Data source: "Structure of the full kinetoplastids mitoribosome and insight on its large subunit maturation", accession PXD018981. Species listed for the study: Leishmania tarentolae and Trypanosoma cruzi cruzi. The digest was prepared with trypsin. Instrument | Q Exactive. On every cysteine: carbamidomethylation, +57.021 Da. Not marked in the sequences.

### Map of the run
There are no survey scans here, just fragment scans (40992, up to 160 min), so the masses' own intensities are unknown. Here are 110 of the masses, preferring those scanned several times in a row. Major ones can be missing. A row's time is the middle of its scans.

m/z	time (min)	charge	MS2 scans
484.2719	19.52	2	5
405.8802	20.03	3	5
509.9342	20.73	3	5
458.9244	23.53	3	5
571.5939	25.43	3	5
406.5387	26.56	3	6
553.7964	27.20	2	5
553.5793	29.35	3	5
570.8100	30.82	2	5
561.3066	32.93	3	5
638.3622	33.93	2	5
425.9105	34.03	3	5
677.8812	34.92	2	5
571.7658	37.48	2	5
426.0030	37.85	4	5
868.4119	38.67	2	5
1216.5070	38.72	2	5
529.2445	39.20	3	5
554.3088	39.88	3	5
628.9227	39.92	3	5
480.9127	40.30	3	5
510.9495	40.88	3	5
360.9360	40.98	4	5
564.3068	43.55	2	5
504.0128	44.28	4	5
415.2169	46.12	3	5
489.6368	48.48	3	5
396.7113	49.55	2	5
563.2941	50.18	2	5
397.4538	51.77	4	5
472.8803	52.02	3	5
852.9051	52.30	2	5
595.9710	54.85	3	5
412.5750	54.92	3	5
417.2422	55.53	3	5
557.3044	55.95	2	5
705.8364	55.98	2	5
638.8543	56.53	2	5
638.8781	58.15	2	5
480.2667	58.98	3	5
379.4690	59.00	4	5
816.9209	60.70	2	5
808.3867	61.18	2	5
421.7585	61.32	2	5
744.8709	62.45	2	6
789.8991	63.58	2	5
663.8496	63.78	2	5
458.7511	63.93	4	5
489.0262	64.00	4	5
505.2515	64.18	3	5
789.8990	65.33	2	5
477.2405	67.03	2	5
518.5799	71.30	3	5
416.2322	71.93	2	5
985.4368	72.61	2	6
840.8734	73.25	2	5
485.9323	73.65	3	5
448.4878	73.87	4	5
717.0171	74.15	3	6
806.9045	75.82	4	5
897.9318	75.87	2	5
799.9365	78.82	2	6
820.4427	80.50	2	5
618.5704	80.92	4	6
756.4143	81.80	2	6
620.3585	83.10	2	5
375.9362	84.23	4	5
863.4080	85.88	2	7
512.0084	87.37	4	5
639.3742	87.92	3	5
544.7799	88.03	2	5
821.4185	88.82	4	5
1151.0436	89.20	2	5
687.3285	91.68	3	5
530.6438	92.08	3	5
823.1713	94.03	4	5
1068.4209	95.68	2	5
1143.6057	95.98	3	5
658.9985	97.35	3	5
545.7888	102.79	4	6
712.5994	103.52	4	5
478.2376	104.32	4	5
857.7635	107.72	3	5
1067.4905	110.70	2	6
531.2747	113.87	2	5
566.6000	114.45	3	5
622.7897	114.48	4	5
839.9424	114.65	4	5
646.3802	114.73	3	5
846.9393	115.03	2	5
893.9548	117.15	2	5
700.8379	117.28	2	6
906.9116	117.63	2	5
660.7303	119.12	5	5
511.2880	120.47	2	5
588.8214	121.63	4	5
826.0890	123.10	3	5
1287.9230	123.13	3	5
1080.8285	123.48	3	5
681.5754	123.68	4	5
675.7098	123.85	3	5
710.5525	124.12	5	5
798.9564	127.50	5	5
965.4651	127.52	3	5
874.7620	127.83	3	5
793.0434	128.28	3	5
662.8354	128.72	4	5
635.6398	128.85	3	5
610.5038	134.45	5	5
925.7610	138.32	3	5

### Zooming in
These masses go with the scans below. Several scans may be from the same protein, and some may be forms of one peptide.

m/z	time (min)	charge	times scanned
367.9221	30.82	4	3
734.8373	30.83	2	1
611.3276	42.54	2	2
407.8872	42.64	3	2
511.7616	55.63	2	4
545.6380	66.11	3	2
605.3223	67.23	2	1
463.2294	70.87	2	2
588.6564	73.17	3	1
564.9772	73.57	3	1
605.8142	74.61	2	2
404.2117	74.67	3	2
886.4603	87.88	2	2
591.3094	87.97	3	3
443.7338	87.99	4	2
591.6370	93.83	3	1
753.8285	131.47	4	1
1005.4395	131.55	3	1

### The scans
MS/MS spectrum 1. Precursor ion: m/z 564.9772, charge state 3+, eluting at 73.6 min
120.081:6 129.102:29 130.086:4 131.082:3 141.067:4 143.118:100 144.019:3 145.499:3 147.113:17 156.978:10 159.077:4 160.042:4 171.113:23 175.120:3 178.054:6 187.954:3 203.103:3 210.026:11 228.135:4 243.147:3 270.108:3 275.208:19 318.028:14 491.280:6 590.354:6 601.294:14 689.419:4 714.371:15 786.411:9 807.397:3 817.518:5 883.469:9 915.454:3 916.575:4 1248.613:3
Fragment ions: 147.113 [y1]; 275.208 [y2]; 491.280 [y4]; 590.354 [y5]; 689.419 [y6]; 817.518 [y7]; 916.575 [y8]; 171.113 [b2]; 228.135 [b3]; 129.102 [y1-H2O]; 130.086 [y1-NH3]; 143.118 [a2]; 131.082 [int. GT-CO]; 141.067 [int. GT-H2O]; 159.077 [int. GT]; 120.081 [imm. F]
Possible identities:
- AVGTEDGFVKVVTDKK (firm, 99%)
Protein: Dihydrolipoyl dehydrogenase (LtaPh_3235200, A0A640KRD1)

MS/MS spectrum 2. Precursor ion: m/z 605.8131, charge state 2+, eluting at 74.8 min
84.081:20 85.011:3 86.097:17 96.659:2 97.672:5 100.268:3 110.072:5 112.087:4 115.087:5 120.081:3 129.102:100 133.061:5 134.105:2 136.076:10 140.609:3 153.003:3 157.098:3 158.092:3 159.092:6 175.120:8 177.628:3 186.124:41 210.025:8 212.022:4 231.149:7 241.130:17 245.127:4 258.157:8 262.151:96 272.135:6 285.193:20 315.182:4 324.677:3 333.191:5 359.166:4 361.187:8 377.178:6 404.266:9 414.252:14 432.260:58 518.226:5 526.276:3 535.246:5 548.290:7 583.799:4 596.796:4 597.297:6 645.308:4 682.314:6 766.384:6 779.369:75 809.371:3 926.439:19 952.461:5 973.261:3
Fragment ions: 175.120 [y1]; 262.151 [y2]; 377.178 [y3]; 535.246 [y5]; 682.314 [y6]; 779.369 [y7]; 926.439 [y8]; 157.098 [b2]; 285.193 [b3]; 432.260 [b4]; 158.092 [y1-NH3]; 245.127 [y2-NH3]; 359.166 [y3-H2O]; 518.226 [y5-NH3]; 414.252 [b4-H2O]; 129.102 [a2]; 404.266 [a4]; 597.297 [parent-NH3++]; 186.124 [int. GK]; 333.191 [int. GKF]; 84.081 [imm. K-NH3]; 112.087 [imm. R-NH3]; 120.081 [imm. F]
Possible identities:
- VGKFPFSAN[+0.9840]SR (firm, 99%)
Protein: Dihydrolipoyl dehydrogenase (LtaPh_3235200, A0A640KRD1)

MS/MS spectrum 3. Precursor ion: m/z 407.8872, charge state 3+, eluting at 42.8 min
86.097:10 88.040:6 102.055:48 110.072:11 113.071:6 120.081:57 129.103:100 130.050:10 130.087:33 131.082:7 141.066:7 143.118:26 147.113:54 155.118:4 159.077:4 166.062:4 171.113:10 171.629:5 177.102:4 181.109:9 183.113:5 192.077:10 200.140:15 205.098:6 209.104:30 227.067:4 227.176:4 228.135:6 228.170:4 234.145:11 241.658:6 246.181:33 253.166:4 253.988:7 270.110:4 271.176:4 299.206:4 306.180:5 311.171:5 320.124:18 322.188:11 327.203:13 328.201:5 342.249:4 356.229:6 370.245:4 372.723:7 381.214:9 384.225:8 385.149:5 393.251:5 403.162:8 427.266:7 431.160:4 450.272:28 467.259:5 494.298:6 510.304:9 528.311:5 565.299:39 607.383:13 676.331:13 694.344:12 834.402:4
Fragment ions: 147.113 [y1]; 246.181 [y2]; 393.251 [y3]; 450.272 [y4]; 565.299 [y5]; 694.344 [y6]; 200.140 [b2]; 271.176 [b3]; 370.245 [b4]; 427.266 [b5]; 528.311 [b6]; 129.103 [y1-H2O]; 130.087 [y1-NH3]; 228.170 [y2-H2O]; 676.331 [y6-H2O]; 834.402 [y8-H2O]; 183.113 [b2-NH3]; 253.166 [b3-H2O]; 510.304 [b6-H2O]; 342.249 [a4]; 228.135 [int. AVG]; 299.206 [int. KAV]; 320.124 [int. DGF]; 356.229 [int. KAVG]; 88.040 [imm. D]; 102.055 [imm. E]; 120.081 [imm. F]
Possible identities:
- AKAVGTEDGFVK (firm, 99%)
Protein: Dihydrolipoyl dehydrogenase (LtaPh_3235200, A0A640KRD1)
Probable second peptide in the scan: AHIIFSK/2 at m/z 408.24, with 209.104 [b2]; 234.145 [y2]; 322.188 [b3]; 381.214 [y3]; 494.298 [y4]; 607.383 [y5]

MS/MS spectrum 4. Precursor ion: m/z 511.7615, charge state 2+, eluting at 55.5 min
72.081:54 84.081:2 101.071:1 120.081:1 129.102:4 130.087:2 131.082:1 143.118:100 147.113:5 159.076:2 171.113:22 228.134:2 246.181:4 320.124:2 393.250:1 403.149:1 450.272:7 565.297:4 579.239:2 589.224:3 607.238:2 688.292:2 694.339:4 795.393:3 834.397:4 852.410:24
Against scan 3, this peptide measures about 199.13 Da lighter. Shared peaks include scan 3's y1, y2, y3, y4, y5 and y6. Shifted by that mass: scan 3's b4 to 171.113 (b2 here), b5 to 228.134 (b3 here).
Fragment ions: 147.113 [y1]; 246.181 [y2]; 393.250 [y3]; 450.272 [y4]; 565.297 [y5]; 694.339 [y6]; 795.393 [y7]; 852.410 [y8]; 171.113 [b2]; 228.134 [b3]; 129.102 [y1-H2O]; 130.087 [y1-NH3]; 834.397 [y8-H2O]; 143.118 [a2]; 131.082 [int. GT-CO]; 159.076 [int. GT]; 320.124 [int. DGF]; 72.081 [imm. V]; 84.081 [imm. K-NH3]; 120.081 [imm. F]
Possible identities:
- AVGTEDGFVK (firm, 99%)
Protein: Dihydrolipoyl dehydrogenase (LtaPh_3235200, A0A640KRD1)

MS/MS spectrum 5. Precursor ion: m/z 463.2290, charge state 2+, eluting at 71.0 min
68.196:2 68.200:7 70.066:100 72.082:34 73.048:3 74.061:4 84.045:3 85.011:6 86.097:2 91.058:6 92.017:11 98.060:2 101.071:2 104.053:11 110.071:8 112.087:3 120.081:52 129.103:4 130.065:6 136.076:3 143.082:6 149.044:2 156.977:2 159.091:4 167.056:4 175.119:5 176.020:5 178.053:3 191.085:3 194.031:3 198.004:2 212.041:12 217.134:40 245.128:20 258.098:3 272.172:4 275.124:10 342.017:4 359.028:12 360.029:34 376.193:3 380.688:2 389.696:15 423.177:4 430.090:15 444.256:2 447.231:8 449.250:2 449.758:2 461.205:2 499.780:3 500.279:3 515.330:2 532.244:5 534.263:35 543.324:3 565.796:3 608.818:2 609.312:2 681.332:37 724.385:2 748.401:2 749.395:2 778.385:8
Fragment ions: 175.119 [y1]; 376.193 [y3]; 447.231 [y4]; 534.263 [y5]; 681.332 [y6]; 778.385 [y7]; 389.696 [y7++]; 245.128 [b2]; 380.688 [y7-H2O++]; 217.134 [a2]; 70.066 [imm. P]; 112.087 [imm. R-NH3]; 120.081 [imm. F]
Possible identities:
- FPFSANSR (firm, 99%)
Protein: Dihydrolipoyl dehydrogenase (LtaPh_3235200, A0A640KRD1)

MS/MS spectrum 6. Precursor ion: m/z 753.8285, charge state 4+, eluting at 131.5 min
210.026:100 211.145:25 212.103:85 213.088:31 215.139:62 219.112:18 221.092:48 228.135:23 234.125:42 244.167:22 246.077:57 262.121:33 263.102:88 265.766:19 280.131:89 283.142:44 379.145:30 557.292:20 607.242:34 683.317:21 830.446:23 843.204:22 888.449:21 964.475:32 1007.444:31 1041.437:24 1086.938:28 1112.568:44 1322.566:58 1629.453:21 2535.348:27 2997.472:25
Fragment ions: 280.131 [y2]; 607.242 [b5]; 1322.566 [b12]; 1086.938 [b19++]; 262.121 [y2-H2O]; 263.102 [y2-NH3]; 379.145 [int. ACF]
Possible identities:
- TCHAHPTMSEAVKEACMACFAQTINF (tentative, 60%)
Protein: Dihydrolipoyl dehydrogenase (LtaPh_3235200, A0A640KRD1), if the peptide is right

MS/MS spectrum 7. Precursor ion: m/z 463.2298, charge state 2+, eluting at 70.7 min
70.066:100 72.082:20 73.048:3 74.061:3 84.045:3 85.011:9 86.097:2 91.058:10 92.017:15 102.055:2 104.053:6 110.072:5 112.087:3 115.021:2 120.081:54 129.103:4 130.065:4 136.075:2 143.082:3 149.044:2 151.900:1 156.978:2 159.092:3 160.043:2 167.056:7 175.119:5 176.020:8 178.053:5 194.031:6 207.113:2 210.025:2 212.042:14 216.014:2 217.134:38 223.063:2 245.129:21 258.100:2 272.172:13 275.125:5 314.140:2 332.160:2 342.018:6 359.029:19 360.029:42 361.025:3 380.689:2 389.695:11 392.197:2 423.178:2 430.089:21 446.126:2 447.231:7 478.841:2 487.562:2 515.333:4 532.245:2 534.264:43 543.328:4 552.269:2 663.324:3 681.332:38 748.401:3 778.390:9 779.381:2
Same precursor as scan 5 and at about the same time. The peaks in common include scan 5's b2, y1, y4, y5, y6, y7 and y7++.
Fragment ions: 175.119 [y1]; 447.231 [y4]; 534.264 [y5]; 681.332 [y6]; 778.390 [y7]; 389.695 [y7++]; 245.129 [b2]; 392.197 [b3]; 663.324 [y6-H2O]; 380.689 [y7-H2O++]; 217.134 [a2]; 332.160 [int. PFS]; 70.066 [imm. P]; 112.087 [imm. R-NH3]; 120.081 [imm. F]
Possible identities:
- FPFSANSR (firm, 99%)
Protein: Dihydrolipoyl dehydrogenase (LtaPh_3235200, A0A640KRD1)

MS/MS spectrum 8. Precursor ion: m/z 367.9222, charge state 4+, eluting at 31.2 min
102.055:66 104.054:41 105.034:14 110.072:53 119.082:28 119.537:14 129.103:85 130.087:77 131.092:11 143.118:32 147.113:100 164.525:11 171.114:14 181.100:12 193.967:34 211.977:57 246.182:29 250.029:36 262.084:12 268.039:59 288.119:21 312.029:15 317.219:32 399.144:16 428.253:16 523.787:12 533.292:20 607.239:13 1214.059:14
Fragment ions: 147.113 [y1]; 246.182 [y2]; 317.219 [y3]; 533.292 [y5]; 262.084 [b2]; 399.144 [b3]; 607.239 [b5]; 129.103 [y1-H2O]; 130.087 [y1-NH3]; 428.253 [y4-H2O]; 143.118 [int. AV-CO]; 171.114 [int. AV]; 288.119 [int. SEA]; 102.055 [imm. E]; 104.054 [imm. M]; 110.072 [imm. H]; 131.092 [y1-NH3 13C]
Possible identities:
- TCHAHPTMSEAVK (firm, 99%)
Protein: Dihydrolipoyl dehydrogenase (LtaPh_3235200, A0A640KRD1)

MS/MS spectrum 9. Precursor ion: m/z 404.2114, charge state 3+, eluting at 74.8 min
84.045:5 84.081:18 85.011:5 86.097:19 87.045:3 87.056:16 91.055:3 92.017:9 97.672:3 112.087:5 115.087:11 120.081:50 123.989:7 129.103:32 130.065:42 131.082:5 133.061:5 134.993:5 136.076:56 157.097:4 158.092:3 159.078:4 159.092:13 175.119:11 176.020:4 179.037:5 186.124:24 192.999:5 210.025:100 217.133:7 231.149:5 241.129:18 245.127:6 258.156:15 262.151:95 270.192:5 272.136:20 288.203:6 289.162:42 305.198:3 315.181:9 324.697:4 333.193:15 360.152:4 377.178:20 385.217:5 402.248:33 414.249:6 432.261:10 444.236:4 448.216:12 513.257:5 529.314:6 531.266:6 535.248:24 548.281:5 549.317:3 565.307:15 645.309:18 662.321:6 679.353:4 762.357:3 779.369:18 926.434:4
The same neutral mass as scan 2, at another charge and at about the same time. Recurring here: that scan's b2, b4, y1, y2, y3, y5, y7 and y8.
Fragment ions: 175.119 [y1]; 262.151 [y2]; 377.178 [y3]; 448.216 [y4]; 535.248 [y5]; 779.369 [y7]; 926.434 [y8]; 157.097 [b2]; 432.261 [b4]; 529.314 [b5]; 158.092 [y1-NH3]; 245.127 [y2-NH3]; 360.152 [y3-NH3]; 414.249 [b4-H2O]; 129.103 [a2]; 333.193 [int. GKF]; 84.081 [imm. K-NH3]; 112.087 [imm. R-NH3]; 120.081 [imm. F]
Possible identities:
- VGKFPFSAN[+0.9840]SR (firm, 99%)
Protein: Dihydrolipoyl dehydrogenase (LtaPh_3235200, A0A640KRD1)

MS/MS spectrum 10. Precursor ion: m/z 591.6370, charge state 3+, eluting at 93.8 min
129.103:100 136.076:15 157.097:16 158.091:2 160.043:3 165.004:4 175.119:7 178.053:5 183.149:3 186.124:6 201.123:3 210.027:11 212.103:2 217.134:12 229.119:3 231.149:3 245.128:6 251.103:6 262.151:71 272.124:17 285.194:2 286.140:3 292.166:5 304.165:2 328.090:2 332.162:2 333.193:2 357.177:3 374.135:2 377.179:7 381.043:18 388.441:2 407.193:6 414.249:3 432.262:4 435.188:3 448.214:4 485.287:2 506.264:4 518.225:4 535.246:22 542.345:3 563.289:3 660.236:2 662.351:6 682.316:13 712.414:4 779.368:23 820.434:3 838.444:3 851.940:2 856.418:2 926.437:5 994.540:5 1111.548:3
Relative to scan 9, this peptide measures about 562.28 Da heavier. The peaks in common include scan 9's y1, y2, y3, y4, y5, y7 and y8. Shifted by that mass: that scan's b4 to 994.540 (b9 here).
Fragment ions: 175.119 [y1]; 262.151 [y2]; 377.179 [y3]; 448.214 [y4]; 535.246 [y5]; 682.316 [y6]; 779.368 [y7]; 926.437 [y8]; 1111.548 [y10]; 157.097 [b2]; 272.124 [b3]; 435.188 [b4]; 662.351 [b6]; 994.540 [b9]; 158.091 [y1-NH3]; 518.225 [y5-NH3]; 129.103 [a2]; 407.193 [a4]; 186.124 [int. GK]; 217.134 [int. FP-CO]; 245.128 [int. FP]; 285.194 [int. KVG]; 292.166 [int. YK]; 332.162 [int. PFS]; 333.193 [int. GKF]; 432.262 [int. VGKF]; 506.264 [int. VDYK]; 136.076 [imm. Y]
Possible identities:
- GVDYKVGKFPFSAN[+0.9840]SR (firm, 99%)
Protein: Dihydrolipoyl dehydrogenase (LtaPh_3235200, A0A640KRD1)

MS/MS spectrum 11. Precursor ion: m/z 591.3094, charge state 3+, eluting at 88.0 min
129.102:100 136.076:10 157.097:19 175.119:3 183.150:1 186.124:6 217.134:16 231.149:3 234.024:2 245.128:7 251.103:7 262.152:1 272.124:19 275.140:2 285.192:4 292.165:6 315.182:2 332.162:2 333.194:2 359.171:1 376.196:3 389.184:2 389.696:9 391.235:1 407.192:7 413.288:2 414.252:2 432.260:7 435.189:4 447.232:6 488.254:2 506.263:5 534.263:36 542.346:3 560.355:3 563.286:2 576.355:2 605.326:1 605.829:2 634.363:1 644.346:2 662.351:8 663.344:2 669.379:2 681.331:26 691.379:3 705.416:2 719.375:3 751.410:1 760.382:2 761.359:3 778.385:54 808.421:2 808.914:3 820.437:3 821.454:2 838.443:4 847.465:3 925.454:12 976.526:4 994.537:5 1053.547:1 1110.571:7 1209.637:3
Compared with scan 10, the neutral mass is about 0.98 Da lighter. Shared peaks include scan 10's b2, b3, b4, b6, b9, y1 and y2. Moved by the same mass: scan 10's y3 to 376.196, y4 to 447.232, y5 to 534.263, y6 to 681.331, y7 to 778.385.
Fragment ions: 175.119 [y1]; 262.152 [y2]; 376.196 [y3]; 447.232 [y4]; 534.263 [y5]; 681.331 [y6]; 778.385 [y7]; 389.696 [y7++]; 925.454 [y8]; 1053.547 [y9]; 1110.571 [y10]; 1209.637 [y11]; 605.326 [y11++]; 808.421 [y14++]; 157.097 [b2]; 272.124 [b3]; 435.189 [b4]; 563.286 [b5]; 662.351 [b6]; 719.375 [b7]; 847.465 [b8]; 994.537 [b9]; 663.344 [b12++]; 245.128 [y2-NH3]; 359.171 [y3-NH3]; 332.162 [y6-H2O++]; 760.382 [y7-H2O]; 761.359 [y7-NH3]; 644.346 [b6-H2O]; 976.526 [b9-H2O]; 129.102 [a2]; 407.192 [a4]; 691.379 [a7]; 186.124 [int. GK]; 285.192 [int. KVG]; 292.165 [int. YK]; 333.194 [int. GKF]; 391.235 [int. YKV]; 413.288 [int. KVGK]; 432.260 [int. VGKF]; 506.263 [int. VDYK]; 136.076 [imm. Y]; 605.829 [y11++ 13C]
Possible identities:
- GVDYKVGKFPFSANSR (firm, 99%)
Protein: Dihydrolipoyl dehydrogenase (LtaPh_3235200, A0A640KRD1)

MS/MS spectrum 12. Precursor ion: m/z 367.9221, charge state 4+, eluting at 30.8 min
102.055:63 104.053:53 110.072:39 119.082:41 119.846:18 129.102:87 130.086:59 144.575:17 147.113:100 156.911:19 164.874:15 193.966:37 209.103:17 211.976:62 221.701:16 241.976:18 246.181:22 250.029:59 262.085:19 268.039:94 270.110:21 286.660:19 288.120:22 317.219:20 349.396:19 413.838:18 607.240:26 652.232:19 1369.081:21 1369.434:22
The same precursor as scan 8 and at about the same time. The peaks in common include that scan's b2, b5, y1, y2 and y3.
Fragment ions: 147.113 [y1]; 246.181 [y2]; 317.219 [y3]; 262.085 [b2]; 607.240 [b5]; 129.102 [y1-H2O]; 130.086 [y1-NH3]; 270.110 [int. SEA-H2O]; 288.120 [int. SEA]; 102.055 [imm. E]; 104.053 [imm. M]; 110.072 [imm. H]
Possible identities:
- TCHAHPTMSEAVK (good, 90%)
Protein: Dihydrolipoyl dehydrogenase (LtaPh_3235200, A0A640KRD1)

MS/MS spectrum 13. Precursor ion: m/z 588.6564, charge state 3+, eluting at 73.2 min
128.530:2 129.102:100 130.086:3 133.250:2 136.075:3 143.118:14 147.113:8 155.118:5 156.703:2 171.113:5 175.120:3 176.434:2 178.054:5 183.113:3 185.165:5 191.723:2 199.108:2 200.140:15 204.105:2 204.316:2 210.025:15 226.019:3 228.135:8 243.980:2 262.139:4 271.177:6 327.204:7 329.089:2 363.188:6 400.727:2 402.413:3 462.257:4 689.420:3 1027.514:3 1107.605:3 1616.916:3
Compared with scan 3, the neutral mass is about 542.31 Da heavier. Recurring here: that scan's b2, b3 and y1. Shifted by that mass: scan 3's y5 to 1107.605 (y10 here).
Fragment ions: 147.113 [y1]; 262.139 [y2]; 363.188 [y3]; 462.257 [y4]; 689.420 [y6]; 1107.605 [y10]; 200.140 [b2]; 271.177 [b3]; 129.102 [y1-H2O]; 130.086 [y1-NH3]; 183.113 [b2-NH3]; 228.135 [int. AVG]
Possible identities:
- AKAVGTEDGFVKVVTDK (firm, 99%)
Protein: Dihydrolipoyl dehydrogenase (LtaPh_3235200, A0A640KRD1)

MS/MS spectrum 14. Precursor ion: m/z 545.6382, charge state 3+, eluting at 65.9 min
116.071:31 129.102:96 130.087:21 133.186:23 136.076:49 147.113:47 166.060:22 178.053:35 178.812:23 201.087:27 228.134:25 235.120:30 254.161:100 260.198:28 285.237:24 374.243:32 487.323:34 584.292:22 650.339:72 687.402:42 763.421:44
Fragment ions: 147.113 [y1]; 260.198 [y2]; 374.243 [y3]; 487.323 [y4]; 687.402 [y6]; 254.161 [b2]; 650.339 [b6]; 763.421 [b7]; 129.102 [y1-H2O]; 130.087 [y1-NH3]; 201.087 [int. AE]; 228.134 [int. LN]; 235.120 [int. PH]
Possible identities:
- RPHTTGLNAEAINLK (firm, 99%)
Protein: Dihydrolipoyl dehydrogenase (LtaPh_3235200, A0A640KRD1)

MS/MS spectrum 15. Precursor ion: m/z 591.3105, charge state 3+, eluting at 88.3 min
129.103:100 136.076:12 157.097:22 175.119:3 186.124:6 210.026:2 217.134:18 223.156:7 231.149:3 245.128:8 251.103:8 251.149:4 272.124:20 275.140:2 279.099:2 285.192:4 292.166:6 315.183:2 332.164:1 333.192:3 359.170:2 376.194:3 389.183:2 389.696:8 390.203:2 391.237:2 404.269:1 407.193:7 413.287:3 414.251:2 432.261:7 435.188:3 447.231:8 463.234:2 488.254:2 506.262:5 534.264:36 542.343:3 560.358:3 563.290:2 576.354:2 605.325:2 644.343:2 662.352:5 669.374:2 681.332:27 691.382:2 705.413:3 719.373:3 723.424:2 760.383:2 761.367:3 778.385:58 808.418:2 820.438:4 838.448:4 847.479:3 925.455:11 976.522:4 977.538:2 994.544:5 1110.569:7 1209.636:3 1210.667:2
Same precursor as scan 11 and at about the same time. Recurring here: scan 11's y6, y7, y7++, y8, y10, y11, y11++ and y14++.
Fragment ions: 175.119 [y1]; 376.194 [y3]; 447.231 [y4]; 534.264 [y5]; 681.332 [y6]; 778.385 [y7]; 389.696 [y7++]; 925.455 [y8]; 463.234 [y8++]; 1110.569 [y10]; 1209.636 [y11]; 605.325 [y11++]; 669.374 [y12++]; 808.418 [y14++]; 157.097 [b2]; 272.124 [b3]; 435.188 [b4]; 662.352 [b6]; 719.373 [b7]; 994.544 [b9]; 245.128 [y2-NH3]; 359.170 [y3-NH3]; 332.164 [y6-H2O++]; 644.343 [b6-H2O]; 976.522 [b9-H2O]; 129.103 [a2]; 407.193 [a4]; 691.382 [a7]; 186.124 [int. GK]; 251.103 [int. DY-CO]; 279.099 [int. DY]; 285.192 [int. KVG]; 292.166 [int. YK]; 333.192 [int. GKF]; 391.237 [int. YKV]; 413.287 [int. KVGK]; 432.261 [int. VGKF]; 506.262 [int. VDYK]; 136.076 [imm. Y]
Possible identities:
- GVDYKVGKFPFSANSR (firm, 99%)
Protein: Dihydrolipoyl dehydrogenase (LtaPh_3235200, A0A640KRD1)

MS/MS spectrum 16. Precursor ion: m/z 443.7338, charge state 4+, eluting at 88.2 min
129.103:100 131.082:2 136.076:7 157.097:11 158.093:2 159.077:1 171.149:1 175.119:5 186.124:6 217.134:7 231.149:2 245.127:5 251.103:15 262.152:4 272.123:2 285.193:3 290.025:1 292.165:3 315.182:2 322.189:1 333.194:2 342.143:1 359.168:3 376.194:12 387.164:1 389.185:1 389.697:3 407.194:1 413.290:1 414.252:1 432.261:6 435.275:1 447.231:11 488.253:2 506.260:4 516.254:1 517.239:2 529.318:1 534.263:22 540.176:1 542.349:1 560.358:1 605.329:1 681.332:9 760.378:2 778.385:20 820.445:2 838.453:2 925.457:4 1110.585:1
The same neutral mass as scan 11, at another charge and at about the same time. Shared peaks include scan 11's y3, y4, y5, y6, y7, y7++, y8 and y11++.
Fragment ions: 175.119 [y1]; 262.152 [y2]; 376.194 [y3]; 447.231 [y4]; 534.263 [y5]; 681.332 [y6]; 778.385 [y7]; 389.697 [y7++]; 925.457 [y8]; 605.329 [y11++]; 157.097 [b2]; 272.123 [b3]; 158.093 [y1-NH3]; 245.127 [y2-NH3]; 359.168 [y3-NH3]; 516.254 [y5-H2O]; 517.239 [y5-NH3]; 760.378 [y7-H2O]; 129.103 [a2]; 131.082 [int. SA-CO]; 159.077 [int. SA]; 186.124 [int. GK]; 285.193 [int. KVG]; 292.165 [int. YK]; 333.194 [int. GKF]; 407.194 [int. DYK]; 413.290 [int. KVGK]; 432.261 [int. VGKF]; 506.260 [int. VDYK]; 136.076 [imm. Y]
Possible identities:
- GVDYKVGKFPFSANSR (firm, 99%)
Protein: Dihydrolipoyl dehydrogenase (LtaPh_3235200, A0A640KRD1)

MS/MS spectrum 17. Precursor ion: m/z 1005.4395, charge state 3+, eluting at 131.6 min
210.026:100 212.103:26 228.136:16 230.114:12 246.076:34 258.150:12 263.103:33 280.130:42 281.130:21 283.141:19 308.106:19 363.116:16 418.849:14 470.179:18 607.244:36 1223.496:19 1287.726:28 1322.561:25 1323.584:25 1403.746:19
Fragment ions: 280.130 [y2]; 470.179 [b4]; 607.244 [b5]; 1223.496 [b11]; 1322.561 [b12]; 263.103 [y2-NH3]; 363.116 [int. ACM]
Possible identities:
- TCHAHPTMSEAVKEACMACFAQTINF with an M+2 precursor (tentative, 60%)
Protein: Dihydrolipoyl dehydrogenase (LtaPh_3235200, A0A640KRD1), if the peptide is right

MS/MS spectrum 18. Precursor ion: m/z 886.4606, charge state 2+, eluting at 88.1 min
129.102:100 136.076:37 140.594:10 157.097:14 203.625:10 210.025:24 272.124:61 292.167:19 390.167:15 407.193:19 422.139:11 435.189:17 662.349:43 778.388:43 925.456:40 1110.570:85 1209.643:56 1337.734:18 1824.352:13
Same neutral mass as scan 11, in a different charge state and at about the same time. Recurring here: scan 11's b2, b3, b4, b6, y7, y8, y10 and y11.
Fragment ions: 778.388 [y7]; 925.456 [y8]; 1110.570 [y10]; 1209.643 [y11]; 1337.734 [y12]; 157.097 [b2]; 272.124 [b3]; 435.189 [b4]; 662.349 [b6]; 129.102 [a2]; 407.193 [a4]; 292.167 [int. YK]; 136.076 [imm. Y]
Possible identities:
- GVDYKVGKFPFSANSR (good, 90%)
Protein: Dihydrolipoyl dehydrogenase (LtaPh_3235200, A0A640KRD1)

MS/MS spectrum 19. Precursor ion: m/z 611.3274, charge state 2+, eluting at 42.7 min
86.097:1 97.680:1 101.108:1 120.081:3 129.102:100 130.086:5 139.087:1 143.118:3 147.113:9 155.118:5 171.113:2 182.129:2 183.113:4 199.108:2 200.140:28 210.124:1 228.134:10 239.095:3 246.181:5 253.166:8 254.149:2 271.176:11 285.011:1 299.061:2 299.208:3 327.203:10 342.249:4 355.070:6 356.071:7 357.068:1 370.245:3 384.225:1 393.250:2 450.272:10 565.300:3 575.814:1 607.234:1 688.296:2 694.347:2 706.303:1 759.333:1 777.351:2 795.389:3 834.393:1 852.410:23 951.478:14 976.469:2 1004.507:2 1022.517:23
The same neutral mass as scan 3, in a different charge state and at about the same time. Shared peaks include scan 3's b3, b4, y1, y2, y3, y4, y5 and y6.
Fragment ions: 147.113 [y1]; 246.181 [y2]; 393.250 [y3]; 450.272 [y4]; 565.300 [y5]; 694.347 [y6]; 795.389 [y7]; 852.410 [y8]; 951.478 [y9]; 1022.517 [y10]; 575.814 [y11++]; 200.140 [b2]; 271.176 [b3]; 370.245 [b4]; 976.469 [b10]; 129.102 [y1-H2O]; 130.086 [y1-NH3]; 834.393 [y8-H2O]; 1004.507 [y10-H2O]; 182.129 [b2-H2O]; 183.113 [b2-NH3]; 253.166 [b3-H2O]; 254.149 [b3-NH3]; 342.249 [a4]; 143.118 [int. AV-CO]; 171.113 [int. AV]; 228.134 [int. AVG]; 299.208 [int. KAV]; 101.108 [imm. K]; 120.081 [imm. F]
Possible identities:
- AKAVGTEDGFVK (firm, 99%)
Protein: Dihydrolipoyl dehydrogenase (LtaPh_3235200, A0A640KRD1)

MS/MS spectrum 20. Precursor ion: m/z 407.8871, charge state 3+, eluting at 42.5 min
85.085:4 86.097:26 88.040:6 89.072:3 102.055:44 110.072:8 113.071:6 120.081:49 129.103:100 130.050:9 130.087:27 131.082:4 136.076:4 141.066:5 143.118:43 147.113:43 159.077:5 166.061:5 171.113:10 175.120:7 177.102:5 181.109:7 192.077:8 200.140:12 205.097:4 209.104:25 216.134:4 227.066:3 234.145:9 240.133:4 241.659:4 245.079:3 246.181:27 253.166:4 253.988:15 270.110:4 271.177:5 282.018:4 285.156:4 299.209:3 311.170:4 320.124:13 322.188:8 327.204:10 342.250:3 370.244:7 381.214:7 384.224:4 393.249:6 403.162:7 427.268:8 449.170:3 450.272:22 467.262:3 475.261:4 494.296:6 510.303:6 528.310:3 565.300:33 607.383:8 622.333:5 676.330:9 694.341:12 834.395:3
The same precursor as scan 3 and at about the same time. Recurring here: scan 3's b5, b6, y1, y2, y3, y4, y5 and y6.
Fragment ions: 147.113 [y1]; 246.181 [y2]; 393.249 [y3]; 450.272 [y4]; 565.300 [y5]; 694.341 [y6]; 200.140 [b2]; 271.177 [b3]; 370.244 [b4]; 427.268 [b5]; 528.310 [b6]; 129.103 [y1-H2O]; 130.087 [y1-NH3]; 676.330 [y6-H2O]; 834.395 [y8-H2O]; 253.166 [b3-H2O]; 510.303 [b6-H2O]; 342.250 [a4]; 299.209 [int. KAV]; 320.124 [int. DGF]; 449.170 [int. EDGF]; 88.040 [imm. D]; 102.055 [imm. E]; 120.081 [imm. F]
Possible identities:
- AKAVGTEDGFVK (firm, 99%)
Protein: Dihydrolipoyl dehydrogenase (LtaPh_3235200, A0A640KRD1)

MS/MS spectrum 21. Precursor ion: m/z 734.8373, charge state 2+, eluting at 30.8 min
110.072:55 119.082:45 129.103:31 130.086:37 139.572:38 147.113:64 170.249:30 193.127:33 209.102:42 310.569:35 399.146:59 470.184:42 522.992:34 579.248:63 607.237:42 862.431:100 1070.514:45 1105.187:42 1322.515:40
The same neutral mass as scan 8, at another charge and at about the same time. Shared peaks include that scan's b3, b5 and y1.
Fragment ions: 147.113 [y1]; 862.431 [y8]; 1070.514 [y10]; 399.146 [b3]; 470.184 [b4]; 607.237 [b5]; 129.103 [y1-H2O]; 130.086 [y1-NH3]; 579.248 [a5]; 209.102 [int. HA]; 110.072 [imm. H]
Possible identities:
- TCHAHPTMSEAVK (good, 90%)
Protein: Dihydrolipoyl dehydrogenase (LtaPh_3235200, A0A640KRD1)

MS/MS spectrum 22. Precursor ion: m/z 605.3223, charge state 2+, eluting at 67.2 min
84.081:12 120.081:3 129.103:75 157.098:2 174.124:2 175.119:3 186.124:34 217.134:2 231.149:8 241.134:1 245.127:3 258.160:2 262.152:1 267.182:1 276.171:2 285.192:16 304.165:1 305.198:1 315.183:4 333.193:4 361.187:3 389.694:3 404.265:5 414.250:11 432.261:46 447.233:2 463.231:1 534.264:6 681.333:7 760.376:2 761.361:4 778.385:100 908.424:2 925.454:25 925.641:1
Compared with scan 2, this peptide measures about 0.98 Da lighter. Shared peaks include scan 2's b2, b3, b4, y1 and y2. Moved by the same mass: scan 2's y5 to 534.264, y6 to 681.333, y7 to 778.385, y8 to 925.454.
Fragment ions: 175.119 [y1]; 262.152 [y2]; 447.233 [y4]; 534.264 [y5]; 681.333 [y6]; 778.385 [y7]; 389.694 [y7++]; 925.454 [y8]; 463.231 [y8++]; 157.098 [b2]; 285.192 [b3]; 432.261 [b4]; 245.127 [y2-NH3]; 760.376 [y7-H2O]; 761.361 [y7-NH3]; 908.424 [y8-NH3]; 267.182 [b3-H2O]; 414.250 [b4-H2O]; 129.103 [a2]; 404.265 [a4]; 186.124 [int. GK]; 276.171 [int. KF]; 333.193 [int. GKF]; 84.081 [imm. K-NH3]; 120.081 [imm. F]
Possible identities:
- VGKFPFSANSR (firm, 99%)
Protein: Dihydrolipoyl dehydrogenase (LtaPh_3235200, A0A640KRD1)

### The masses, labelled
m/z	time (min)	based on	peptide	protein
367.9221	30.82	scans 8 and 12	TCHAHPTMSEAVK	Dihydrolipoyl dehydrogenase (A0A640KRD1)
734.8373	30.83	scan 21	TCHAHPTMSEAVK	Dihydrolipoyl dehydrogenase (A0A640KRD1)
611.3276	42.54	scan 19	AKAVGTEDGFVK	Dihydrolipoyl dehydrogenase (A0A640KRD1)
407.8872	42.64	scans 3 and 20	AKAVGTEDGFVK	Dihydrolipoyl dehydrogenase (A0A640KRD1)
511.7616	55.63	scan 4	AVGTEDGFVK	Dihydrolipoyl dehydrogenase (A0A640KRD1)
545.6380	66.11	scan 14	RPHTTGLNAEAINLK	Dihydrolipoyl dehydrogenase (A0A640KRD1)
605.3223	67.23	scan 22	VGKFPFSANSR	Dihydrolipoyl dehydrogenase (A0A640KRD1)
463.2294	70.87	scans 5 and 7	FPFSANSR	Dihydrolipoyl dehydrogenase (A0A640KRD1)
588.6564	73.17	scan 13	AKAVGTEDGFVKVVTDK	Dihydrolipoyl dehydrogenase (A0A640KRD1)
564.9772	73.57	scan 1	AVGTEDGFVKVVTDKK	Dihydrolipoyl dehydrogenase (A0A640KRD1)
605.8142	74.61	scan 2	VGKFPFSAN[+0.9840]SR	Dihydrolipoyl dehydrogenase (A0A640KRD1)
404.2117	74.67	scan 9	VGKFPFSAN[+0.9840]SR	Dihydrolipoyl dehydrogenase (A0A640KRD1)
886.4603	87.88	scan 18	GVDYKVGKFPFSANSR	Dihydrolipoyl dehydrogenase (A0A640KRD1)
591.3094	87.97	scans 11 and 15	GVDYKVGKFPFSANSR	Dihydrolipoyl dehydrogenase (A0A640KRD1)
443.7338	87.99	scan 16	GVDYKVGKFPFSANSR	Dihydrolipoyl dehydrogenase (A0A640KRD1)
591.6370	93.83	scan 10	GVDYKVGKFPFSAN[+0.9840]SR	Dihydrolipoyl dehydrogenase (A0A640KRD1)
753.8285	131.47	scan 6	TCHAHPTMSEAVKEACMACFAQTINF (uncertain)	Dihydrolipoyl dehydrogenase (A0A640KRD1), if the peptide is right
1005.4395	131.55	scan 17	TCHAHPTMSEAVKEACMACFAQTINF with an M+2 precursor (uncertain)	Dihydrolipoyl dehydrogenase (A0A640KRD1), if the peptide is right

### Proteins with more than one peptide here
- Scans 1, 2, 3, 4, 5, 7, 8, 9, 10, 11, 12, 13, 14, 15, 16, 18, 19, 20, 21 and 22: 9 peptides of Dihydrolipoyl dehydrogenase (LtaPh_3235200, A0A640KRD1). These scans cover residues 284-298, 381-414 and 451-463 of its 476 residues. Scans 6 and 17 may belong here too.